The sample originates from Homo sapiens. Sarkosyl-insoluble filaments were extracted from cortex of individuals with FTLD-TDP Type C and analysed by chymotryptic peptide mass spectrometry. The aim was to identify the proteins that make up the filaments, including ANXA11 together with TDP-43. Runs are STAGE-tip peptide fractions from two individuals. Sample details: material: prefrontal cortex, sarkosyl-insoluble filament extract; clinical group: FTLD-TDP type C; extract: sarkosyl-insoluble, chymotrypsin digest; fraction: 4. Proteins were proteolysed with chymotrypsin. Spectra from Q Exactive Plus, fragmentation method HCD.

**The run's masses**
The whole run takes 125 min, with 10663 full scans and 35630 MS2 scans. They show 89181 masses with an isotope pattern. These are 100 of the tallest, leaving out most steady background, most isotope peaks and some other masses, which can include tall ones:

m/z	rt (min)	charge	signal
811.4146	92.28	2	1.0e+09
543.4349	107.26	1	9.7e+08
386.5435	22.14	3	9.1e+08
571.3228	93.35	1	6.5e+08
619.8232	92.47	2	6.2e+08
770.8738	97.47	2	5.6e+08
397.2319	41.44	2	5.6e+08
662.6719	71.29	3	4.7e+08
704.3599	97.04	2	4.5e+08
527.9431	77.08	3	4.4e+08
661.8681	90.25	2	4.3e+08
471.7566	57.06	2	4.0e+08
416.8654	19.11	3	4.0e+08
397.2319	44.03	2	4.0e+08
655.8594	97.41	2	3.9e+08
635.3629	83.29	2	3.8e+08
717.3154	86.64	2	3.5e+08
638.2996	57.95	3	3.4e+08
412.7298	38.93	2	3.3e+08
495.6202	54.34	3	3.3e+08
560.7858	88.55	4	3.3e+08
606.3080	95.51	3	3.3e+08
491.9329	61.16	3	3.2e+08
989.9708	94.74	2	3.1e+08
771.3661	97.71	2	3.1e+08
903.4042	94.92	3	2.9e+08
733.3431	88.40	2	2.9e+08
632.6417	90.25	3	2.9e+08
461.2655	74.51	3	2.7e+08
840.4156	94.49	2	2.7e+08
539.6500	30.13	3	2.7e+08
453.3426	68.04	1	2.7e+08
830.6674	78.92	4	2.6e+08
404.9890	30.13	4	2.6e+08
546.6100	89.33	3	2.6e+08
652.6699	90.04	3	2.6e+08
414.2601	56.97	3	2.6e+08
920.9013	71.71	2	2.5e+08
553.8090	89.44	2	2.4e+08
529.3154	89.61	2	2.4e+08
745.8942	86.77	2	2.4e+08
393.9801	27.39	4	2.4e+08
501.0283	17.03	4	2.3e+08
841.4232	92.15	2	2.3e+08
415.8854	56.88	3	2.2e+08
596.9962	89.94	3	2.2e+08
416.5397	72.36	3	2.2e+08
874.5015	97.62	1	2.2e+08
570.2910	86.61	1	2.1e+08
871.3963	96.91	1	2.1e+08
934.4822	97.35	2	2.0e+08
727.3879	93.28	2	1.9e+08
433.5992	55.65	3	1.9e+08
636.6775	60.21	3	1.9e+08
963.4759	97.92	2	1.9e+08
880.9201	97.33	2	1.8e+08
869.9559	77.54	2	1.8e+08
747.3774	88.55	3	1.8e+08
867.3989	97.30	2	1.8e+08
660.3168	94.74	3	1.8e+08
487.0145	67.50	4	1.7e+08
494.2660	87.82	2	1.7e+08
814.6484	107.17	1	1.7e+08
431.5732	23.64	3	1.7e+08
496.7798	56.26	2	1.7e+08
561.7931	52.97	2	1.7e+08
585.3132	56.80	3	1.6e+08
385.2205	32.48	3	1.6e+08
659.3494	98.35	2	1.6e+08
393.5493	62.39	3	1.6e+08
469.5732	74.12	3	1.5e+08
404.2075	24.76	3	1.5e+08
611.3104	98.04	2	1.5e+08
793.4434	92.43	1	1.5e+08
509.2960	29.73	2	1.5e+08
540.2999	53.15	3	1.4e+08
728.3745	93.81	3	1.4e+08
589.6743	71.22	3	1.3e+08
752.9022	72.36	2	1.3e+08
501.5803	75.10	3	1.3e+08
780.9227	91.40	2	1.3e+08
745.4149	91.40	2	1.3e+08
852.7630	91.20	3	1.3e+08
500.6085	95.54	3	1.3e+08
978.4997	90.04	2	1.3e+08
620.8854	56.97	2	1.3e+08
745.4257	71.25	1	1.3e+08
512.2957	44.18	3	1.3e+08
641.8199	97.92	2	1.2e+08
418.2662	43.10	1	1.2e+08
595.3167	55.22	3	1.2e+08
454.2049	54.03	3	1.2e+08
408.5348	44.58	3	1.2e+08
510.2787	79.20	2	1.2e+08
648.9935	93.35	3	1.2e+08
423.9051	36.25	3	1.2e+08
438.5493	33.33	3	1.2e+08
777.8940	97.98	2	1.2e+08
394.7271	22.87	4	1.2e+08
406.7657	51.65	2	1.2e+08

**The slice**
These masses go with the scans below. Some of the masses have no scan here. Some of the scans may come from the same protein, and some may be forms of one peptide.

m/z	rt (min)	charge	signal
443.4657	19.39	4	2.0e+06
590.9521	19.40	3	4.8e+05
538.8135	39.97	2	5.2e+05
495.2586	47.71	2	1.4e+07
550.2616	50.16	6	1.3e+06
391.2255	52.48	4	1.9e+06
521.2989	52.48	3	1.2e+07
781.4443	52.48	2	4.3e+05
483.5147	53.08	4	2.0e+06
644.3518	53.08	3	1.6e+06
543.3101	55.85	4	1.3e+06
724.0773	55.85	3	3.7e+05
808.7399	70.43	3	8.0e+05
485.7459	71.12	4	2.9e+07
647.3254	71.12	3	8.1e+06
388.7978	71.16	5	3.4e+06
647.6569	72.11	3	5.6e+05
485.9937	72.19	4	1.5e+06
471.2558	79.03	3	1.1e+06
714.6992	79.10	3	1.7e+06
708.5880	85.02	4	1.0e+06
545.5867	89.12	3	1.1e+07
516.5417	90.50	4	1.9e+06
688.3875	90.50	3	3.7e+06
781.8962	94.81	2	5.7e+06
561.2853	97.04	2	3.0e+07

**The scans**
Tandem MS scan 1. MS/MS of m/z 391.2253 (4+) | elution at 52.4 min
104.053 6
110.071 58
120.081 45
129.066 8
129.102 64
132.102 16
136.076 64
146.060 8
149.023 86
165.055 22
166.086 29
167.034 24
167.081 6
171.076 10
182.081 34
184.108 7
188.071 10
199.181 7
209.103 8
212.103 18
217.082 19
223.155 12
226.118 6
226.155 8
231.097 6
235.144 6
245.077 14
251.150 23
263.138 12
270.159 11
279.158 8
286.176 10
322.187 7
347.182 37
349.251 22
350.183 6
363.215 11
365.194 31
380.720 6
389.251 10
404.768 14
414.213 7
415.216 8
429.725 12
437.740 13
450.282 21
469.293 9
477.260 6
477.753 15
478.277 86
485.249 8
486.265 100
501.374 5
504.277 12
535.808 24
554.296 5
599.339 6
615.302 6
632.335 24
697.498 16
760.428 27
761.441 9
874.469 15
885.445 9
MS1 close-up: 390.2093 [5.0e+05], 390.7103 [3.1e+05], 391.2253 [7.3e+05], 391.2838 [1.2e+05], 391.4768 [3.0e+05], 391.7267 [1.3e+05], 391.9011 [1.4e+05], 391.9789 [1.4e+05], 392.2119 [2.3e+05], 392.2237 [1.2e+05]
Plausible peptides:
1) HINLIPNKQDRTL (confidence 99%)
Labelled peaks:
132.10 → y(1)+ +L
389.25 → y(3)+ +RT
504.28 → y(4)+ +D
632.34 → y(5)+ +Q
760.43 → y(6)+ +K
380.72 → y(6)++
874.47 → y(7)+ +N
437.74 → y(7)++
486.27 → y(8)++ +P
251.15 → b(2)+ +HI
365.19 → b(3)+ +N
478.28 → b(4)+ +L
615.30 → y(5)-NH3+
477.26 → y(8)-H2O++
477.75 → y(8)-NH3++
347.18 → b(3)-H2O+
223.16 → a(2)+
450.28 → a(4)+
184.11 → internal-PN-CO
212.10 → internal-PN
110.07 → imm(H)

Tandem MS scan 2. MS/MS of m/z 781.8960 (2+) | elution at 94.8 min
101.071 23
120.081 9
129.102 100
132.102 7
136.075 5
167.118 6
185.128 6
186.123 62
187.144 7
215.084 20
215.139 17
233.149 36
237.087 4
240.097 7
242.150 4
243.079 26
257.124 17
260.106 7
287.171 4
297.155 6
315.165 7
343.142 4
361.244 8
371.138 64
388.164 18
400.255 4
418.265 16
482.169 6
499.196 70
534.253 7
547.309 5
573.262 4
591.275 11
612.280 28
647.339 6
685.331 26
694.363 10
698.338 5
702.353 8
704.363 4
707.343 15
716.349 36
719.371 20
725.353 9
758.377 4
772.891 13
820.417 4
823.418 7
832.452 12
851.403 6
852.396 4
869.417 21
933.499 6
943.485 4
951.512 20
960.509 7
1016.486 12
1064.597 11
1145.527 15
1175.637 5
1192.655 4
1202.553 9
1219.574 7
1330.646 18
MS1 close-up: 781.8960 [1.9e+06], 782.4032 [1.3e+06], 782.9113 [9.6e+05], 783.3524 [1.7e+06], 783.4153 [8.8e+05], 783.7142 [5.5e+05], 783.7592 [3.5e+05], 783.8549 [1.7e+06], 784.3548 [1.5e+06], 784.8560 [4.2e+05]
Plausible peptides:
1) C[Carbamidomethyl]VQ[Ammonia-loss]QLKEFEGKTL (confidence 60%)
2) C[Carbamidomethyl]VQQ[Ammonia-loss]LKEFEGKTL (confidence 10%)
3) something else (confidence 30%)
Labelled peaks under the best match:
132.10 → y(1)+ +L
233.15 → y(2)+ +T
361.24 → y(3)+ +K
418.27 → y(4)+ +G
547.31 → y(5)+ +E
823.42 → y(7)+ +EF
951.51 → y(8)+ +K
1064.60 → y(9)+ +L
1192.66 → y(10)+ +Q
260.11 → b(2)+ +C[Carbamidomethyl]V
371.14 → b(3)+ +Q[Ammonia-loss]
499.20 → b(4)+ +Q
612.28 → b(5)+ +L
869.42 → b(7)+ +KE
1016.49 → b(8)+ +F
1145.53 → b(9)+ +E
573.26 → b(9)++
1202.55 → b(10)+ +G
1330.65 → b(11)+ +K
716.35 → b(12)++ +T
215.14 → y(2)-H2O+
400.26 → y(4)-H2O+
933.50 → y(8)-H2O+
1175.64 → y(10)-NH3+
482.17 → b(4)-NH3+
851.40 → b(7)-H2O+
852.40 → b(7)-NH3+
707.34 → b(12)-H2O++
343.14 → a(3)+
772.89 → parent-H2O++
186.12 → internal-GK
240.10 → internal-Q[Ammonia-loss]Q
242.15 → internal-QL
287.17 → internal-GKT
297.16 → internal-EGK-H2O
315.17 → internal-EGK
534.25 → internal-KEFE
101.07 → imm(Q)
120.08 → imm(F)

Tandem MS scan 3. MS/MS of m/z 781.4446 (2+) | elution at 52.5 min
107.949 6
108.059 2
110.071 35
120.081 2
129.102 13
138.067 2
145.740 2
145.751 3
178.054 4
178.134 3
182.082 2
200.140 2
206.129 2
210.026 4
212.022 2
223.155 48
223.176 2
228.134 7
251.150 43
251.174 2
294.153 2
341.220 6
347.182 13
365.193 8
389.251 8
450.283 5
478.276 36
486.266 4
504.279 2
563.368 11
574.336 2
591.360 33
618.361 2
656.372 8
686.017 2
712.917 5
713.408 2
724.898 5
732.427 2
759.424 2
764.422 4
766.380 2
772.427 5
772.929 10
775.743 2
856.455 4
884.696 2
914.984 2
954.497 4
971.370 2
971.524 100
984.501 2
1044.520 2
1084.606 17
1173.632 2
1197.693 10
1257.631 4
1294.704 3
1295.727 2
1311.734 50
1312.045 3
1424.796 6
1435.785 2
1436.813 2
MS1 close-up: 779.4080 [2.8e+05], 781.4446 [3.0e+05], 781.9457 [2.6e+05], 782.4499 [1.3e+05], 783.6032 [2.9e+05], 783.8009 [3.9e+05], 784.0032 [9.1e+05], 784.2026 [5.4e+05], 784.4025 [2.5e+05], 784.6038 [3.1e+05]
Same neutral mass as scan 1, in a different charge state and at about the same time. The peaks in common include scan 1's b(2)+, b(3)+, b(4)+, y(3)+, y(4)+ and y(8)++.
Plausible peptides:
1) HINLIPNKQDRTL (confidence 99%)
Labelled peaks:
389.25 → y(3)+ +RTL
504.28 → y(4)+ +D
971.52 → y(8)+
486.27 → y(8)++
1084.61 → y(9)+ +I
1197.69 → y(10)+ +L
1311.73 → y(11)+ +N
656.37 → y(11)++
712.92 → y(12)++ +I
251.15 → b(2)+ +HI
365.19 → b(3)+ +N
478.28 → b(4)+ +L
591.36 → b(5)+ +I
1173.63 → b(10)+
856.46 → y(7)-H2O+
954.50 → y(8)-NH3+
1294.70 → y(11)-NH3+
347.18 → b(3)-H2O+
574.34 → b(5)-NH3+
223.16 → a(2)+
450.28 → a(4)+
563.37 → a(5)+
772.93 → parent-NH3++
200.14 → internal-IN-CO
228.13 → internal-IN
341.22 → internal-INL
110.07 → imm(H)

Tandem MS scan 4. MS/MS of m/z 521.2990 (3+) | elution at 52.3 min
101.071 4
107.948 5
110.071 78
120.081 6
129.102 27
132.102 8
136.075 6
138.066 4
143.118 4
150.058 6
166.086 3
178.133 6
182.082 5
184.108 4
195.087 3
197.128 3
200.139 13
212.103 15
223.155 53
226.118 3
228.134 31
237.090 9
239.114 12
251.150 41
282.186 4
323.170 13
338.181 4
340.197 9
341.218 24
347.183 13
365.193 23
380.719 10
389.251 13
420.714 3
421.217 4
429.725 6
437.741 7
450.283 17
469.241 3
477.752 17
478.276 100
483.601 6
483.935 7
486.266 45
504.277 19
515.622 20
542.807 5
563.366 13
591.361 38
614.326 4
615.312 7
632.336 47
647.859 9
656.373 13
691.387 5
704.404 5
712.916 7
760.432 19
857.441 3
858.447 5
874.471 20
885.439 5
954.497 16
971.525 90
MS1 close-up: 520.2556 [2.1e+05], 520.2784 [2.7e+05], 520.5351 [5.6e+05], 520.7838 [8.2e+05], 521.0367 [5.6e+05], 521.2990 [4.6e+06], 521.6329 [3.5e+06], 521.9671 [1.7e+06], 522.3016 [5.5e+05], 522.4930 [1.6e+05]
The same neutral mass as scan 3, in a different charge state and at about the same time. Recurring here: that scan's b(4)+, b(5)+, y(3)+, y(4)+, y(8)+, y(8)++, y(11)++ and y(12)++.
Plausible peptides:
1) HINLIPNKQDRTL (confidence 99%)
Labelled peaks:
132.10 → y(1)+ +L
389.25 → y(3)+ +RT
504.28 → y(4)+ +D
632.34 → y(5)+ +Q
760.43 → y(6)+ +K
380.72 → y(6)++
874.47 → y(7)+ +N
437.74 → y(7)++
971.53 → y(8)+ +P
486.27 → y(8)++
542.81 → y(9)++ +I
656.37 → y(11)++ +NL
712.92 → y(12)++ +I
251.15 → b(2)+ +HI
365.19 → b(3)+ +N
478.28 → b(4)+ +L
591.36 → b(5)+ +I
614.33 → y(5)-H2O+
615.31 → y(5)-NH3+
857.44 → y(7)-NH3+
954.50 → y(8)-NH3+
477.75 → y(8)-NH3++
647.86 → y(11)-NH3++
704.40 → y(12)-NH3++
347.18 → b(3)-H2O+
223.16 → a(2)+
450.28 → a(4)+
563.37 → a(5)+
515.62 → parent-NH3+++
184.11 → internal-PN-CO
200.14 → internal-IN-CO
212.10 → internal-PN
228.13 → internal-IN
340.20 → internal-PNK
341.22 → internal-INL
101.07 → imm(Q)
110.07 → imm(H)

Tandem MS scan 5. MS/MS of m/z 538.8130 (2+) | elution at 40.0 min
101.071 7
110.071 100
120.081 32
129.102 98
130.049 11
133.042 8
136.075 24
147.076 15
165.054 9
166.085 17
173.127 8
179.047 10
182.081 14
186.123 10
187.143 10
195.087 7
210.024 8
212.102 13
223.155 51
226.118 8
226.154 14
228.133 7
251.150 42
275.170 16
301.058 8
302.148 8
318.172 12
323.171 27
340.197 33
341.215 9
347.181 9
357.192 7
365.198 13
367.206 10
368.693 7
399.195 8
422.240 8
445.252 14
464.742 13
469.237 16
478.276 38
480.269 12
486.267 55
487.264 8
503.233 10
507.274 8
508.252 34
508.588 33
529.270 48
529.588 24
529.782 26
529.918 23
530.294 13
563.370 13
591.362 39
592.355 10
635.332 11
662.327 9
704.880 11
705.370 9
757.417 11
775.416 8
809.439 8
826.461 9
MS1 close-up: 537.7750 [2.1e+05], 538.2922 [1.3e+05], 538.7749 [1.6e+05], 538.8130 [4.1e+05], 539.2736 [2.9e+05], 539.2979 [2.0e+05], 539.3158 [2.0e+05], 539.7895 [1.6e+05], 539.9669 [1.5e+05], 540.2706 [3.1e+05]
Relative to scan 1, the neutral mass is about 485.26 Da lighter. Shared peaks include that scan's b(2)+ and b(4)+. Moved by the same mass: scan 1's y(5)+ to 147.08 (y(1)+ here), y(6)+ to 275.17 (y(2)+ here).
Plausible peptides:
1) HINLIPNKQ (confidence 99%)
Labelled peaks:
147.08 → y(1)+ +Q
275.17 → y(2)+ +K
486.27 → y(4)+ +PN
251.15 → b(2)+ +HI
478.28 → b(4)+ +NL
591.36 → b(5)+ +I
130.05 → y(1)-NH3+
469.24 → y(4)-NH3+
347.18 → b(3)-H2O+
223.16 → a(2)+
340.20 → internal-PNK
341.22 → internal-INL
101.07 → imm(Q)
110.07 → imm(H)

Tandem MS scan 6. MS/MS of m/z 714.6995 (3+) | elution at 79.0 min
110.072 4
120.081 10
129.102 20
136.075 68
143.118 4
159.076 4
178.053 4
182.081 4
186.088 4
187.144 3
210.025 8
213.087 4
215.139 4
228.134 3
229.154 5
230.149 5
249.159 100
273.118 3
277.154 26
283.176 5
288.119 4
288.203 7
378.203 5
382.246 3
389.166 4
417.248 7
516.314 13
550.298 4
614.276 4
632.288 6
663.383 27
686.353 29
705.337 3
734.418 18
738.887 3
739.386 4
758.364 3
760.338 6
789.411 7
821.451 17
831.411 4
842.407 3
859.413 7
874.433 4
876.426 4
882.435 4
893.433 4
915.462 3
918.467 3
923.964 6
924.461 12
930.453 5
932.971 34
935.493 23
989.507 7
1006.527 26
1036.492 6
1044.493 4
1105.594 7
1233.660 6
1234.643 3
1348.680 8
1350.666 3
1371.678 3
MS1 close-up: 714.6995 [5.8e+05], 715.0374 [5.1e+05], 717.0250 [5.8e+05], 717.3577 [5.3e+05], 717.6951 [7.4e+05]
Plausible peptides:
1) YITGETKDQVANSAFVERL picked at isotope +1 (confidence 99%)
Labelled peaks:
288.20 → y(2)+ +RL
417.25 → y(3)+ +E
516.31 → y(4)+ +V
663.38 → y(5)+ +F
734.42 → y(6)+ +A
821.45 → y(7)+ +S
935.49 → y(8)+ +N
1006.53 → y(9)+ +A
1105.59 → y(10)+ +V
1233.66 → y(11)+ +Q
1348.68 → y(12)+ +D
738.89 → y(13)++ +K
789.41 → y(14)++ +T
882.44 → y(16)++ +GE
932.97 → y(17)++ +T
989.51 → y(18)++ +I
277.15 → b(2)+ +YI
378.20 → b(3)+ +T
1036.49 → b(9)+
918.47 → y(8)-NH3+
923.96 → y(17)-H2O++
924.46 → y(17)-NH3++
249.16 → a(2)+
159.08 → internal-TG
186.09 → internal-AN
187.14 → internal-IT-CO
215.14 → internal-IT
228.13 → internal-QV
230.15 → internal-TK
273.12 → internal-ANS
288.12 → internal-TGE
389.17 → internal-TGET
120.08 → imm(F)
136.08 → imm(Y)
739.39 → y(13)++ isotope

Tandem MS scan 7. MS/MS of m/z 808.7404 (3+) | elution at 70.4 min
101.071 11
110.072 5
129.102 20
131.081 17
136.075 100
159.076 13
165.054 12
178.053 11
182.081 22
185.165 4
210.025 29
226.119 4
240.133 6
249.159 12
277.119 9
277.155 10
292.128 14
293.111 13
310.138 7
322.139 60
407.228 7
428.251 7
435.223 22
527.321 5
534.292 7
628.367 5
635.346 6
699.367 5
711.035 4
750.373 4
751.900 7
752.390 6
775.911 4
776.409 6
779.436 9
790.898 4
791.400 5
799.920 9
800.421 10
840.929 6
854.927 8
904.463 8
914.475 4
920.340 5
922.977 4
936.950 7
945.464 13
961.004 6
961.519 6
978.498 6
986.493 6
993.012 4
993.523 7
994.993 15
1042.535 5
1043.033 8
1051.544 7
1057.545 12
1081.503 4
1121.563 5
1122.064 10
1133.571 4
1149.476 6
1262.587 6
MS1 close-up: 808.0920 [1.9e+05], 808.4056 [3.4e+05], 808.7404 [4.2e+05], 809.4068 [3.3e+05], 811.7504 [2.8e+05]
Plausible peptides:
1) SAYLVAEKVTVITKHNDDEQY picked at isotope +1 (confidence 99%)
Labelled peaks:
182.08 → y(1)+ +Y
310.14 → y(2)+ +Q
920.34 → y(7)+
1149.48 → y(9)+ +TK
1262.59 → y(10)+ +I
945.46 → y(16)++
994.99 → y(17)++ +V
1051.54 → y(18)++ +L
159.08 → b(2)+ +SA
322.14 → b(3)+ +Y
435.22 → b(4)+ +L
534.29 → b(5)+ +V
961.52 → b(9)+
993.01 → b(18)++
1057.55 → b(19)++ +E
1121.56 → b(20)++ +Q
292.13 → y(2)-H2O+
293.11 → y(2)-NH3+
936.95 → y(16)-NH3++
986.49 → y(17)-NH3++
1042.54 → y(18)-H2O++
1043.03 → y(18)-NH3++
131.08 → a(2)+
407.23 → a(4)+
249.16 → internal-YL-CO
277.16 → internal-YL
428.25 → internal-VAEK
101.07 → imm(Q)
110.07 → imm(H)
136.08 → imm(Y)
993.52 → b(18)++ isotope
1122.06 → b(20)++ isotope

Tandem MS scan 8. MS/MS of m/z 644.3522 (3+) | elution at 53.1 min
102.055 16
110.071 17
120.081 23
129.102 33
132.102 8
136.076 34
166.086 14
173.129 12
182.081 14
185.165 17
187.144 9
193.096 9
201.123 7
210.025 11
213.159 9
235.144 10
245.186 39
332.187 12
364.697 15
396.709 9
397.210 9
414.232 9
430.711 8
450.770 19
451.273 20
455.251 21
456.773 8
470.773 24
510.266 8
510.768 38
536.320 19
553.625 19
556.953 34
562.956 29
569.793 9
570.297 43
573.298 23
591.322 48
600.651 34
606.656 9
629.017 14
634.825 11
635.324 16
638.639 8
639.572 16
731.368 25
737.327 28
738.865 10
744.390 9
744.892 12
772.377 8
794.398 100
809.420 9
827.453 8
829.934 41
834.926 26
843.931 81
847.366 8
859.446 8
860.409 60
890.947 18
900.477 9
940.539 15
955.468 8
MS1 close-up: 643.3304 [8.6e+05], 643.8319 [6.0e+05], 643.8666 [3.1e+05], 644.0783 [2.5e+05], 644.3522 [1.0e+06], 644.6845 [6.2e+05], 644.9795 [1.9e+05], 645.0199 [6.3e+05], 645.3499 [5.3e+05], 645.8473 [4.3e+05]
Plausible peptides:
1) TVRTDTGEPMGRGTKVIL (confidence 90%)
Labelled peaks:
132.10 → y(1)+ +L
245.19 → y(2)+ +I
536.32 → y(10)++
201.12 → b(2)+ +TV
573.30 → b(5)+ +RTD
731.37 → b(7)+ +TG
860.41 → b(8)+ +E
430.71 → b(8)++
794.40 → b(15)++
843.93 → b(16)++ +V
900.48 → b(17)++ +I
834.93 → b(16)-H2O++
173.13 → a(2)+
102.06 → imm(E)

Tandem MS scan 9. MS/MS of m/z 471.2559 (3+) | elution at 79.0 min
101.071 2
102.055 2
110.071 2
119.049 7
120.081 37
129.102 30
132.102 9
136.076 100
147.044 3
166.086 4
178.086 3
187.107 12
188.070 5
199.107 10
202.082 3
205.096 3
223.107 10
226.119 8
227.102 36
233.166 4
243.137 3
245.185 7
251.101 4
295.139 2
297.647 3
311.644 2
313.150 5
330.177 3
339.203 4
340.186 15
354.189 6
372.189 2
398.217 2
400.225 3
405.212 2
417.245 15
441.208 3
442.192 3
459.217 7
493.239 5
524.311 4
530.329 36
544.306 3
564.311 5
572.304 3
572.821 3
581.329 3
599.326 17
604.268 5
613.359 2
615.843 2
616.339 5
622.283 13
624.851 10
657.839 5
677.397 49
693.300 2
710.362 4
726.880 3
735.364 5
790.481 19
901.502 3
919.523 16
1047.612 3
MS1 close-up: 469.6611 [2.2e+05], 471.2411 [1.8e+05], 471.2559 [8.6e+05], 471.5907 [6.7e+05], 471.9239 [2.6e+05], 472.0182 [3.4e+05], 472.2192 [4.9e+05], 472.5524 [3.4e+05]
Plausible peptides:
1) YSNKEIFLREL (confidence 99%)
Labelled peaks:
132.10 → y(1)+ +L
417.25 → y(3)+ +RE
530.33 → y(4)+ +L
677.40 → y(5)+ +F
339.20 → y(5)++
790.48 → y(6)+ +I
919.52 → y(7)+ +E
1047.61 → y(8)+ +K
524.31 → y(8)++
581.33 → y(9)++ +N
624.85 → y(10)++ +S
251.10 → b(2)+ +YS
493.24 → b(4)+ +NK
622.28 → b(5)+ +E
311.64 → b(5)++
735.36 → b(6)+ +I
243.14 → y(2)-H2O+
901.50 → y(7)-H2O+
572.82 → y(9)-NH3++
615.84 → y(10)-H2O++
616.34 → y(10)-NH3++
604.27 → b(5)-H2O+
223.11 → a(2)+
202.08 → internal-SN
330.18 → internal-SNK
372.19 → internal-NKE
459.22 → internal-SNKE
102.06 → imm(E)
120.08 → imm(F)
136.08 → imm(Y)

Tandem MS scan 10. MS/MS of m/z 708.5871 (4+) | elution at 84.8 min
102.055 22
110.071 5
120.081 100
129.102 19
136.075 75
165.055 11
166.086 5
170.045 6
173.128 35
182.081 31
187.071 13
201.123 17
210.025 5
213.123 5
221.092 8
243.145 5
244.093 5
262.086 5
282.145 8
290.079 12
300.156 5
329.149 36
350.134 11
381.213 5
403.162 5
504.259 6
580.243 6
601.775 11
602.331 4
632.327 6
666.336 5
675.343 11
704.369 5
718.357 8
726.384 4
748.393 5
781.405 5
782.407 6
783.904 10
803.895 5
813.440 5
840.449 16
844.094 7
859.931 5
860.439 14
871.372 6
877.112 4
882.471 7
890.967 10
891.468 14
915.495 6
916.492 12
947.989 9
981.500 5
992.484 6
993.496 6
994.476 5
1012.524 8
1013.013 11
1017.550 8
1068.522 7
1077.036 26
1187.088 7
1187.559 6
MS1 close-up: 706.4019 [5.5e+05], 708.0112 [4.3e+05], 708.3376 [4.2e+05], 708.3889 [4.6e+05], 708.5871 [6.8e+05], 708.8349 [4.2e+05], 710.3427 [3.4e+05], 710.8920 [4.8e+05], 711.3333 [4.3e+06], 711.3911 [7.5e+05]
Plausible peptides:
1) NKTKPIWTRNPDDITNEEYGEFY picked at isotope +1 (confidence 98%)
Labelled peaks:
182.08 → y(1)+ +Y
329.15 → y(2)+ +F
243.15 → b(2)+ +NK
726.38 → b(12)++
783.90 → b(13)++ +D
840.45 → b(14)++ +I
890.97 → b(15)++ +T
947.99 → b(16)++ +N
632.33 → b(16)+++
675.34 → b(17)+++ +E
1077.04 → b(18)++ +E
718.36 → b(18)+++
1068.52 → b(18)-NH3++
187.07 → internal-GE
221.09 → internal-YG
244.09 → internal-NE
350.13 → internal-EYG
102.06 → imm(E)
120.08 → imm(F)
136.08 → imm(Y)
891.47 → b(15)++ isotope

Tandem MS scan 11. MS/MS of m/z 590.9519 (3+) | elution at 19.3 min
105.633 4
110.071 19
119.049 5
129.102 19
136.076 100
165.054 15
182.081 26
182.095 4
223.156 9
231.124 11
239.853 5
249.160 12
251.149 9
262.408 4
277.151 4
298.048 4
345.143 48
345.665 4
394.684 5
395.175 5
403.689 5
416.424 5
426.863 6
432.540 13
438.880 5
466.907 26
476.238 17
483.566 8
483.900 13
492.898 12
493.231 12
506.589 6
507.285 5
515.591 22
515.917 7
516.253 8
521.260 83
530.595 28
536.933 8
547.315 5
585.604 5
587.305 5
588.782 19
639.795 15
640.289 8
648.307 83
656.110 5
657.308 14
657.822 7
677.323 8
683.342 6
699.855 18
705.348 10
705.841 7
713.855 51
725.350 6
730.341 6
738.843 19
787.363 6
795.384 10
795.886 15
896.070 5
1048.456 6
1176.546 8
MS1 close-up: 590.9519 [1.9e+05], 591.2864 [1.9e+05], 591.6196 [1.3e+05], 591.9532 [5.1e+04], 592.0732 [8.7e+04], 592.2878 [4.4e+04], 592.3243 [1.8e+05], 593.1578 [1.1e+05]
Plausible peptides:
1) C[Carbamidomethyl]TRMKENQKHIYY (confidence 99%)
Labelled peaks:
182.08 → y(1)+ +Y
345.14 → y(2)+ +Y
677.32 → b(5)+
403.69 → b(6)++ +E
1048.46 → b(8)+ +NQ
1176.55 → b(9)+ +K
588.78 → b(9)++
657.31 → b(10)++ +H
713.86 → b(11)++ +I
795.38 → b(12)++ +Y
394.68 → b(6)-H2O++
395.18 → b(6)-NH3++
648.31 → b(10)-H2O++
705.35 → b(11)-NH3++
223.16 → internal-HI-CO
249.16 → internal-IY-CO
251.15 → internal-HI
277.15 → internal-IY
110.07 → imm(H)
136.08 → imm(Y)
795.89 → b(12)++ isotope

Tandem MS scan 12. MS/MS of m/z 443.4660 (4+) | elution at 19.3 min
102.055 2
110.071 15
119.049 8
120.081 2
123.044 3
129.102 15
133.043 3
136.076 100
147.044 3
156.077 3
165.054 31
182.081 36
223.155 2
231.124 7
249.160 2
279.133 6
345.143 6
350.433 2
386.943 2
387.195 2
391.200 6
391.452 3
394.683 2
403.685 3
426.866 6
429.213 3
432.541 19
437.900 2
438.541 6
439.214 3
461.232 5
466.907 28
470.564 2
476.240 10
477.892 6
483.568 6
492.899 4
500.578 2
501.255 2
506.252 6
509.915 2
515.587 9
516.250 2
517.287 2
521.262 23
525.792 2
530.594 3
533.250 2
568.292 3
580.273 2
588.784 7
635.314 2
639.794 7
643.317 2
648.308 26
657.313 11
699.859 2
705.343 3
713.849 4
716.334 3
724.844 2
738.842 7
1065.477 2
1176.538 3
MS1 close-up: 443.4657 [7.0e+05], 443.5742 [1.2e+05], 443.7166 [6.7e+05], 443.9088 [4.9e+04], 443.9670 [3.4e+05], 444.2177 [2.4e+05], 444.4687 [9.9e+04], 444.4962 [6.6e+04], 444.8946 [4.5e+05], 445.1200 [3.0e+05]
Same neutral mass as scan 11, at another charge and at about the same time. Recurring here: that scan's b(6)++, b(9)++, b(10)++, b(11)++, y(1)+ and y(2)+.
Plausible peptides:
1) C[Carbamidomethyl]TRMKENQKHIYY (confidence 90%)
Labelled peaks:
182.08 → y(1)+ +Y
345.14 → y(2)+ +Y
403.69 → b(6)++
588.78 → b(9)++ +NQK
657.31 → b(10)++ +H
438.54 → b(10)+++
713.85 → b(11)++ +I
476.24 → b(11)+++
530.59 → b(12)+++ +Y
394.68 → b(6)-H2O++
580.27 → b(9)-NH3++
648.31 → b(10)-H2O++
705.34 → b(11)-NH3++
133.04 → a(1)+
439.21 → parent-NH3++++
517.29 → internal-TRMK
102.06 → imm(E)
110.07 → imm(H)
136.08 → imm(Y)

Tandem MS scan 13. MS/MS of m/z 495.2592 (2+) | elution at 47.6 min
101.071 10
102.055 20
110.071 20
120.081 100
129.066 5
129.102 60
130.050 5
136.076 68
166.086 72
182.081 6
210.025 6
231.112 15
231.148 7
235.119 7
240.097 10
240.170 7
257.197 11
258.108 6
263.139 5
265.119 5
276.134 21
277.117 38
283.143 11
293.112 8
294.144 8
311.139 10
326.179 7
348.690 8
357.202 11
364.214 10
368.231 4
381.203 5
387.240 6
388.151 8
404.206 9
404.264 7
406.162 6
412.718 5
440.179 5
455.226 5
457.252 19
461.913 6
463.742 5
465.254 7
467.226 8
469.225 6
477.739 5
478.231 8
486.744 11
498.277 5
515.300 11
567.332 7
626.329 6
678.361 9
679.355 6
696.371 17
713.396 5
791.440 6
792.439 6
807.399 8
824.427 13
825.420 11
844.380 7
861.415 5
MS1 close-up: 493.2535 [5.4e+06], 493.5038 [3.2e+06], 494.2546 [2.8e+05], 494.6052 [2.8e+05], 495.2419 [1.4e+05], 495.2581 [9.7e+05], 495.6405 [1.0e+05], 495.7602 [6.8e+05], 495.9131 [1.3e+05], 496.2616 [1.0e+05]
Plausible peptides:
1) KKFYEQF (confidence 99%)
Labelled peaks:
166.09 → y(1)+ +F
294.14 → y(2)+ +Q
861.42 → y(6)+
257.20 → b(2)+ +KK
404.26 → b(3)+ +F
567.33 → b(4)+ +Y
696.37 → b(5)+ +E
348.69 → b(5)++
824.43 → b(6)+ +Q
412.72 → b(6)++
276.13 → y(2)-H2O+
277.12 → y(2)-NH3+
406.16 → y(3)-NH3+
844.38 → y(6)-NH3+
240.17 → b(2)-NH3+
387.24 → b(3)-NH3+
678.36 → b(5)-H2O+
807.40 → b(6)-NH3+
404.21 → b(6)-NH3++
486.74 → parent-NH3++
240.10 → internal-EQ-H2O
258.11 → internal-EQ
265.12 → internal-YE-CO
283.14 → internal-FY-CO
293.11 → internal-YE
311.14 → internal-FY
440.18 → internal-FYE
101.07 → imm(Q)
102.06 → imm(E)
120.08 → imm(F)
136.08 → imm(Y)

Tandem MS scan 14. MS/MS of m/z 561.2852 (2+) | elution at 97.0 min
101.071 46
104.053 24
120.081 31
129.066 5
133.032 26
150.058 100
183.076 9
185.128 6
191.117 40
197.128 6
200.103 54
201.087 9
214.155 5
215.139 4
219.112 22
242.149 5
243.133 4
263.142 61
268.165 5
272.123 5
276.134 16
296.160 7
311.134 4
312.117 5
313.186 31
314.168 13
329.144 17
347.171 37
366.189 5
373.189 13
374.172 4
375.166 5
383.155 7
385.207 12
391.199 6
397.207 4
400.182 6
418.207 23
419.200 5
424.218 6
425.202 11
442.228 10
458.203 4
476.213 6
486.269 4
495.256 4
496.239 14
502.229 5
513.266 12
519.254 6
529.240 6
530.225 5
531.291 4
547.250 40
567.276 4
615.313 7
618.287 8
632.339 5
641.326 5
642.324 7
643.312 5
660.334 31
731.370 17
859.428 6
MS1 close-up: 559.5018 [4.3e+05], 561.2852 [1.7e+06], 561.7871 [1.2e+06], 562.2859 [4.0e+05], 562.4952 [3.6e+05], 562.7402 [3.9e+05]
Plausible peptides:
1) AFQAEIAQLM (confidence 99%)
Labelled peaks:
150.06 → y(1)+ +M
263.14 → y(2)+ +L
391.20 → y(3)+ +Q
219.11 → b(2)+ +AF
347.17 → b(3)+ +Q
418.21 → b(4)+ +A
547.25 → b(5)+ +E
660.33 → b(6)+ +I
731.37 → b(7)+ +A
859.43 → b(8)+ +Q
373.19 → y(3)-H2O+
374.17 → y(3)-NH3+
529.24 → b(5)-H2O+
530.23 → b(5)-NH3+
642.32 → b(6)-H2O+
643.31 → b(6)-NH3+
191.12 → a(2)+
519.25 → a(5)+
632.34 → a(6)+
183.08 → internal-AE-H2O
185.13 → internal-IA
200.10 → internal-QA
201.09 → internal-AE
214.16 → internal-QL-CO
215.14 → internal-EI-CO
242.15 → internal-QL
243.13 → internal-EI
276.13 → internal-FQ
296.16 → internal-AEI-H2O
311.13 → internal-QAE-H2O
313.19 → internal-IAQ
314.17 → internal-AEI
329.14 → internal-QAE
385.21 → internal-AEIA
442.23 → internal-QAEI
476.21 → internal-FQAE
101.07 → imm(Q)
104.05 → imm(M)
120.08 → imm(F)

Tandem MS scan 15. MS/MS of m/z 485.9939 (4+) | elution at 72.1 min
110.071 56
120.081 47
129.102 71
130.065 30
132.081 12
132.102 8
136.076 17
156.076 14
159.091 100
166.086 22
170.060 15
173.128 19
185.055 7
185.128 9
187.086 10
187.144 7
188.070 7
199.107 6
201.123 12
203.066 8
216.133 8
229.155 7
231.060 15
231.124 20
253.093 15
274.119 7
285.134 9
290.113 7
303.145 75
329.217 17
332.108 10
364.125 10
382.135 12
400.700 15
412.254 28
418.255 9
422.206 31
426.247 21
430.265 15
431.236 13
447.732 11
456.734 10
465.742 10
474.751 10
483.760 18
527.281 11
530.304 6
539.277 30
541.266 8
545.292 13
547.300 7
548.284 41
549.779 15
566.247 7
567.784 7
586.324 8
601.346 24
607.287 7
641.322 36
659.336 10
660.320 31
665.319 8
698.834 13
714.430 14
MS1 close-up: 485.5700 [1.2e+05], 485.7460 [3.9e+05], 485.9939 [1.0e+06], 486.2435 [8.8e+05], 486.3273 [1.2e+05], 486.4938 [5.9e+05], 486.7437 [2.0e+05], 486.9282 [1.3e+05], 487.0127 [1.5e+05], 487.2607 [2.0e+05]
Plausible peptides:
1) KSLTN[Deamidated]DWEDHLAVKHF (confidence 95%)
Labelled peaks:
166.09 → y(1)+ +F
303.15 → y(2)+ +H
431.24 → y(3)+ +K
530.30 → y(4)+ +V
601.35 → y(5)+ +A
201.12 → y(5)+++
714.43 → y(6)+ +L
426.25 → y(7)++ +H
483.76 → y(8)++ +D
548.28 → y(9)++ +E
641.32 → y(10)++ +W
698.83 → y(11)++ +D
216.13 → b(2)+ +KS
329.22 → b(3)+ +L
430.27 → b(4)+ +T
545.29 → b(5)+ +N[Deamidated]
660.32 → b(6)+ +D
285.13 → y(2)-H2O+
474.75 → y(8)-H2O++
539.28 → y(9)-H2O++
199.11 → b(2)-NH3+
412.25 → b(4)-H2O+
527.28 → b(5)-H2O+
185.13 → internal-LA
203.07 → internal-N[Deamidated]D-CO
231.06 → internal-N[Deamidated]D
253.09 → internal-DH
332.11 → internal-TN[Deamidated]D
364.13 → internal-EDH-H2O
382.14 → internal-EDH
110.07 → imm(H)
120.08 → imm(F)
159.09 → imm(W)

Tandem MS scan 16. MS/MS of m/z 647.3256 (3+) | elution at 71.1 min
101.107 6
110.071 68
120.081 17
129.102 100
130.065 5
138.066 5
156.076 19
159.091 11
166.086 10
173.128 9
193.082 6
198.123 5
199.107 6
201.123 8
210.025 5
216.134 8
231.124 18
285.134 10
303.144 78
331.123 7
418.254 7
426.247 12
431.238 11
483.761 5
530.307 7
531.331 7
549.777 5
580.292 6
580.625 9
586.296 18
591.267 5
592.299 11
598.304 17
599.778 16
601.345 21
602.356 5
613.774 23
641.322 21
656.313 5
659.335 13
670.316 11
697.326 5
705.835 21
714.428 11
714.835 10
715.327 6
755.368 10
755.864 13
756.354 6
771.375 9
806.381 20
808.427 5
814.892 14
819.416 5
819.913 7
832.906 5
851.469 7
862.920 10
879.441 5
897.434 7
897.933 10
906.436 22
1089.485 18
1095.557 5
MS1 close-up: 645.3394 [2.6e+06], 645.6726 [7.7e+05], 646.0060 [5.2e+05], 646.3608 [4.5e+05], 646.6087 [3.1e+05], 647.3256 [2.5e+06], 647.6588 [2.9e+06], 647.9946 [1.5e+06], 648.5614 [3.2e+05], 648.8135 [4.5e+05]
Compared with scan 15, this peptide measures about 0.99 Da lighter. The peaks in common include scan 15's y(2)+, y(3)+, y(4)+, y(5)+, y(6)+, y(7)++, y(8)++ and y(10)++. Shifted by that mass: that scan's b(6)+ to 659.34.
Plausible peptides:
1) KSLTNDWEDHLAVKHF (confidence 99%)
Labelled peaks:
166.09 → y(1)+ +F
303.14 → y(2)+ +H
431.24 → y(3)+ +K
530.31 → y(4)+ +V
601.35 → y(5)+ +A
714.43 → y(6)+ +L
426.25 → y(7)++ +H
483.76 → y(8)++ +D
1095.56 → y(9)+ +E
641.32 → y(10)++ +W
806.38 → y(13)++ +TND
862.92 → y(14)++ +L
906.44 → y(15)++ +S
216.13 → b(2)+ +KS
659.34 → b(6)+
1089.49 → b(9)+ +WED
613.77 → b(10)++ +H
670.32 → b(11)++ +L
705.84 → b(12)++ +A
755.37 → b(13)++ +V
819.42 → b(14)++ +K
285.13 → y(2)-H2O+
897.43 → y(15)-H2O++
198.12 → b(2)-H2O+
199.11 → b(2)-NH3+
697.33 → b(12)-NH3++
101.11 → a(1)+
173.13 → internal-SL-CO
201.12 → internal-SL
331.12 → internal-TND
110.07 → imm(H)
120.08 → imm(F)
159.09 → imm(W)
755.86 → b(13)++ isotope
819.91 → b(14)++ isotope
897.93 → y(15)-H2O++ isotope

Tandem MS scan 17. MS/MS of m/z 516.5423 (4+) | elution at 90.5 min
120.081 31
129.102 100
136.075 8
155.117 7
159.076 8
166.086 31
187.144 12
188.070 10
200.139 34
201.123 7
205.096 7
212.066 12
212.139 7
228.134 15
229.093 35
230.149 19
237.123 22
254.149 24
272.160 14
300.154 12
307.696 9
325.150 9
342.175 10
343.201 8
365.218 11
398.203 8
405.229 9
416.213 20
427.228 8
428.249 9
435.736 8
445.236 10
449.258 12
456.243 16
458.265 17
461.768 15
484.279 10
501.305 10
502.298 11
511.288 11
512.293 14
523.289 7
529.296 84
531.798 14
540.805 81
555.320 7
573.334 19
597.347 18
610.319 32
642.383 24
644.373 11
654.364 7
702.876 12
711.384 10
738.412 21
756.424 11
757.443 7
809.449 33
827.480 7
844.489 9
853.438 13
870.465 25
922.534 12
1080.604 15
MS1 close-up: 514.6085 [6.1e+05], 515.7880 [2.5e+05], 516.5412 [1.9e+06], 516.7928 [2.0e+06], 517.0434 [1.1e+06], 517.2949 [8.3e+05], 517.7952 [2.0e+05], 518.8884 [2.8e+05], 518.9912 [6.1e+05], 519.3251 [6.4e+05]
Plausible peptides:
1) TKADLINNLGTIAKSGTKAF (confidence 99%)
Labelled peaks:
166.09 → y(1)+ +F
237.12 → y(2)+ +A
365.22 → y(3)+ +K
523.29 → y(5)+ +GT
610.32 → y(6)+ +S
738.41 → y(7)+ +K
809.45 → y(8)+ +A
405.23 → y(8)++
922.53 → y(9)+ +I
461.77 → y(9)++
512.29 → y(10)++ +T
1080.60 → y(11)+ +G
540.81 → y(11)++
597.35 → y(12)++ +L
654.36 → y(13)++ +N
711.38 → y(14)++ +N
230.15 → b(2)+ +TK
416.21 → b(4)+ +AD
529.30 → b(5)+ +L
642.38 → b(6)+ +I
756.42 → b(7)+ +N
870.47 → b(8)+ +N
435.74 → b(8)++
531.80 → y(11)-H2O++
702.88 → y(14)-NH3++
212.14 → b(2)-H2O+
398.20 → b(4)-H2O+
511.29 → b(5)-H2O+
853.44 → b(8)-NH3+
427.23 → b(8)-NH3++
501.31 → a(5)+
159.08 → internal-GT
200.14 → internal-KA
228.13 → internal-IN
229.09 → internal-NN
254.15 → internal-LGT-H2O
272.16 → internal-LGT
300.15 → internal-ADL
342.18 → internal-INN
428.25 → internal-KADL
456.24 → internal-DLIN
120.08 → imm(F)

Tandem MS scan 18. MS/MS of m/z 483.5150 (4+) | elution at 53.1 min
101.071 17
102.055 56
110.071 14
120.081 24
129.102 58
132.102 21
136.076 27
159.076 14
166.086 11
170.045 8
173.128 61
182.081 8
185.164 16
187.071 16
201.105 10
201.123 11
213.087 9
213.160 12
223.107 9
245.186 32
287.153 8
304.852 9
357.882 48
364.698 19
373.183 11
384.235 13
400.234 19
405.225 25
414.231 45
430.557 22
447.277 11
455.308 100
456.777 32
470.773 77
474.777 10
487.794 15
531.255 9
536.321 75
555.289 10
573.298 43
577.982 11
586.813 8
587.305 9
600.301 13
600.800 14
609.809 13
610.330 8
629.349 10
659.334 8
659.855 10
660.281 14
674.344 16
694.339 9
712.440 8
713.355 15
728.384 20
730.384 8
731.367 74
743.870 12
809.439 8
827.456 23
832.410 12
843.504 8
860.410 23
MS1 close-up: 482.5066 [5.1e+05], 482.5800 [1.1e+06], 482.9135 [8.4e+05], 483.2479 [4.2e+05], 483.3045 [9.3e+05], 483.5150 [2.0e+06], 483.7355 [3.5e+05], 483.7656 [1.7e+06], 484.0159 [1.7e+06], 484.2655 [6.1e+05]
Same neutral mass as scan 8, at another charge and at about the same time. Shared peaks include that scan's b(2)+, b(5)+, b(7)+, b(8)+, y(1)+, y(2)+ and y(10)++.
Plausible peptides:
1) TVRTDTGEPMGRGTKVIL (confidence 90%)
Labelled peaks:
132.10 → y(1)+ +L
245.19 → y(2)+ +I
487.79 → y(9)++
536.32 → y(10)++ +P
357.88 → y(10)+++
629.35 → y(12)++ +GE
201.12 → b(2)+ +TV
573.30 → b(5)+ +RTD
287.15 → b(5)++
674.34 → b(6)+ +T
731.37 → b(7)+ +G
860.41 → b(8)+ +E
728.38 → y(14)-H2O++
555.29 → b(5)-H2O+
713.36 → b(7)-H2O+
173.13 → a(2)+
832.41 → a(8)+
373.18 → internal-RTD
102.06 → imm(E)

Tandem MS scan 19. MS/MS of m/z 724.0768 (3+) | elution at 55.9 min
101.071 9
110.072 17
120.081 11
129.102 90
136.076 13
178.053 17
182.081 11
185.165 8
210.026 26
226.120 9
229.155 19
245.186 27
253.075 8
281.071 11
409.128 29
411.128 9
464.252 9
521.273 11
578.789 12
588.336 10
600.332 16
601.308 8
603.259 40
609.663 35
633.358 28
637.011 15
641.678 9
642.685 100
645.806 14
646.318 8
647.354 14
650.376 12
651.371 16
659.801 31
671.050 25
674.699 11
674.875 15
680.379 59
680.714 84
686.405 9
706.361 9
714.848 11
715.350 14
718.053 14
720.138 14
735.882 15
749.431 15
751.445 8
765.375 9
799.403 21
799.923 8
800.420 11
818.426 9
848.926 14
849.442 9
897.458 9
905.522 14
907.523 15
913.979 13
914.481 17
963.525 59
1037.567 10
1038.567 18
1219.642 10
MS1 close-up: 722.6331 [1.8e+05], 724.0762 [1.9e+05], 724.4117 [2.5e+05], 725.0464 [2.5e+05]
Plausible peptides:
1) RQKAEADKNDKSVKDLVIL (confidence 90%)
Labelled peaks:
245.19 → y(2)+ +IL
686.41 → y(12)++
799.40 → b(7)+
464.25 → b(8)++ +K
521.27 → b(9)++ +N
578.79 → b(10)++ +D
735.88 → b(13)++ +KSV
799.92 → b(14)++ +K
913.98 → b(16)++ +DL
963.53 → b(17)++ +V
848.93 → b(15)-NH3++
101.07 → imm(Q)
800.42 → b(14)++ isotope
914.48 → b(16)++ isotope

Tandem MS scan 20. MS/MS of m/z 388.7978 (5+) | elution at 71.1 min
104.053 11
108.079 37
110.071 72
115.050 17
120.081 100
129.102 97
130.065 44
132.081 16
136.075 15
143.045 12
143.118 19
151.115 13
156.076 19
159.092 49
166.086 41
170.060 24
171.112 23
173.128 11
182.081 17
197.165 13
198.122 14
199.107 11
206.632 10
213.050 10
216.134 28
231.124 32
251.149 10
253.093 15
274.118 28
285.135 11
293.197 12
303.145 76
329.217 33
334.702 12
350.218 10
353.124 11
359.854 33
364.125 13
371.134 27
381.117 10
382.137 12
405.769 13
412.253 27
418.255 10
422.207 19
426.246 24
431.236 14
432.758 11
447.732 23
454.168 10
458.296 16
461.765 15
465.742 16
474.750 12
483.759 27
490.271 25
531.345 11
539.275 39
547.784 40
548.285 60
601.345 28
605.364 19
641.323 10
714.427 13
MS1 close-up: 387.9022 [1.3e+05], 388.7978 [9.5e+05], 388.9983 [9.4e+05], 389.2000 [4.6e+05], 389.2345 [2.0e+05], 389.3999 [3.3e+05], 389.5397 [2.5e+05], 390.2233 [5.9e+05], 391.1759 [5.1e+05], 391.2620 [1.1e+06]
The same neutral mass as scan 16, at another charge and at about the same time. The peaks in common include scan 16's y(1)+, y(2)+, y(3)+, y(5)+, y(6)+, y(7)++, y(8)++ and y(10)++.
Plausible peptides:
1) KSLTNDWEDHLAVKHF (confidence 99%)
Labelled peaks:
166.09 → y(1)+ +F
303.15 → y(2)+ +H
431.24 → y(3)+ +K
601.35 → y(5)+ +AV
714.43 → y(6)+ +L
426.25 → y(7)++ +H
483.76 → y(8)++ +D
548.29 → y(9)++ +E
641.32 → y(10)++ +W
216.13 → b(2)+ +KS
329.22 → b(3)+ +L
285.14 → y(2)-H2O+
474.75 → y(8)-H2O++
539.28 → y(9)-H2O++
198.12 → b(2)-H2O+
199.11 → b(2)-NH3+
412.25 → b(4)-H2O+
206.63 → b(4)-H2O++
143.12 → internal-AV-CO
171.11 → internal-AV
251.15 → internal-HL
253.09 → internal-DH
364.13 → internal-EDH-H2O
382.14 → internal-EDH
110.07 → imm(H)
120.08 → imm(F)
159.09 → imm(W)

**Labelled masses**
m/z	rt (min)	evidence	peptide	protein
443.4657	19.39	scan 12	C[Carbamidomethyl]TRMKENQKHIYY	HSP90AA1
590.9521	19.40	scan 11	C[Carbamidomethyl]TRMKENQKHIYY	HSP90AA1
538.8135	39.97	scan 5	HINLIPNKQ	HSP90AA1 (or a close relative)
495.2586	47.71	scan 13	KKFYEQF	HSP90AA1
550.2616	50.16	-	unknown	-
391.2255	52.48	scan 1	HINLIPNKQDRTL	HSP90AA1
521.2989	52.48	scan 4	HINLIPNKQDRTL	HSP90AA1
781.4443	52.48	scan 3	HINLIPNKQDRTL	HSP90AA1
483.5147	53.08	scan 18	TVRTDTGEPMGRGTKVIL	HSP90AA1
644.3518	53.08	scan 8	TVRTDTGEPMGRGTKVIL	HSP90AA1
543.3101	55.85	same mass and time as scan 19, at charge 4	RQKAEADKNDKSVKDLVIL	HSP90AA1
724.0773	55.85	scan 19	RQKAEADKNDKSVKDLVIL	HSP90AA1
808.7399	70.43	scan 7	SAYLVAEKVTVITKHNDDEQY picked at isotope +1	HSP90AA1 (or a close relative)
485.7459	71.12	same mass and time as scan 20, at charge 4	KSLTNDWEDHLAVKHF	HSP90AA1 (or a close relative)
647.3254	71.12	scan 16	KSLTNDWEDHLAVKHF	HSP90AA1 (or a close relative)
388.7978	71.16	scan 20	KSLTNDWEDHLAVKHF	HSP90AA1 (or a close relative)
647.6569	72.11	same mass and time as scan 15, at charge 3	KSLTN[Deamidated]DWEDHLAVKHF	HSP90AA1 (or a close relative)
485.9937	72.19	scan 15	KSLTN[Deamidated]DWEDHLAVKHF	HSP90AA1 (or a close relative)
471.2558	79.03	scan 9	YSNKEIFLREL	HSP90AA1 (or a close relative)
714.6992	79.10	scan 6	YITGETKDQVANSAFVERL picked at isotope +1	HSP90AA1
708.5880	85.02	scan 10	NKTKPIWTRNPDDITNEEYGEFY picked at isotope +1	HSP90AA1
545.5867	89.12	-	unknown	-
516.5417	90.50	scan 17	TKADLINNLGTIAKSGTKAF	HSP90AA1 (or a close relative)
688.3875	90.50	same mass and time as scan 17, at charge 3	TKADLINNLGTIAKSGTKAF	HSP90AA1 (or a close relative)
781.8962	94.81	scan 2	C[Carbamidomethyl]VQ[Ammonia-loss]QLKEFEGKTL (uncertain)	HSP90AA1 (or a close relative), if the peptide is right
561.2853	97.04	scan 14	AFQAEIAQLM	HSP90AA1 (or a close relative)

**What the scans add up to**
- Scans 1, 3, 4, 5, 6, 7, 8, 9, 10, 11, 12, 13, 14, 15, 16, 17, 18, 19 and 20: 13 peptides of Heat shock protein HSP 90-alpha (HSP90AA1, P07900). These scans cover residues 21-30, 38-48, 77-89, 99-118, 140-160, 171-188, 291-329, 435-441, 481-511 and 647-665 of its 732 residues. 6 of the peptides could also come from a close relative. Scan 2 may belong here too.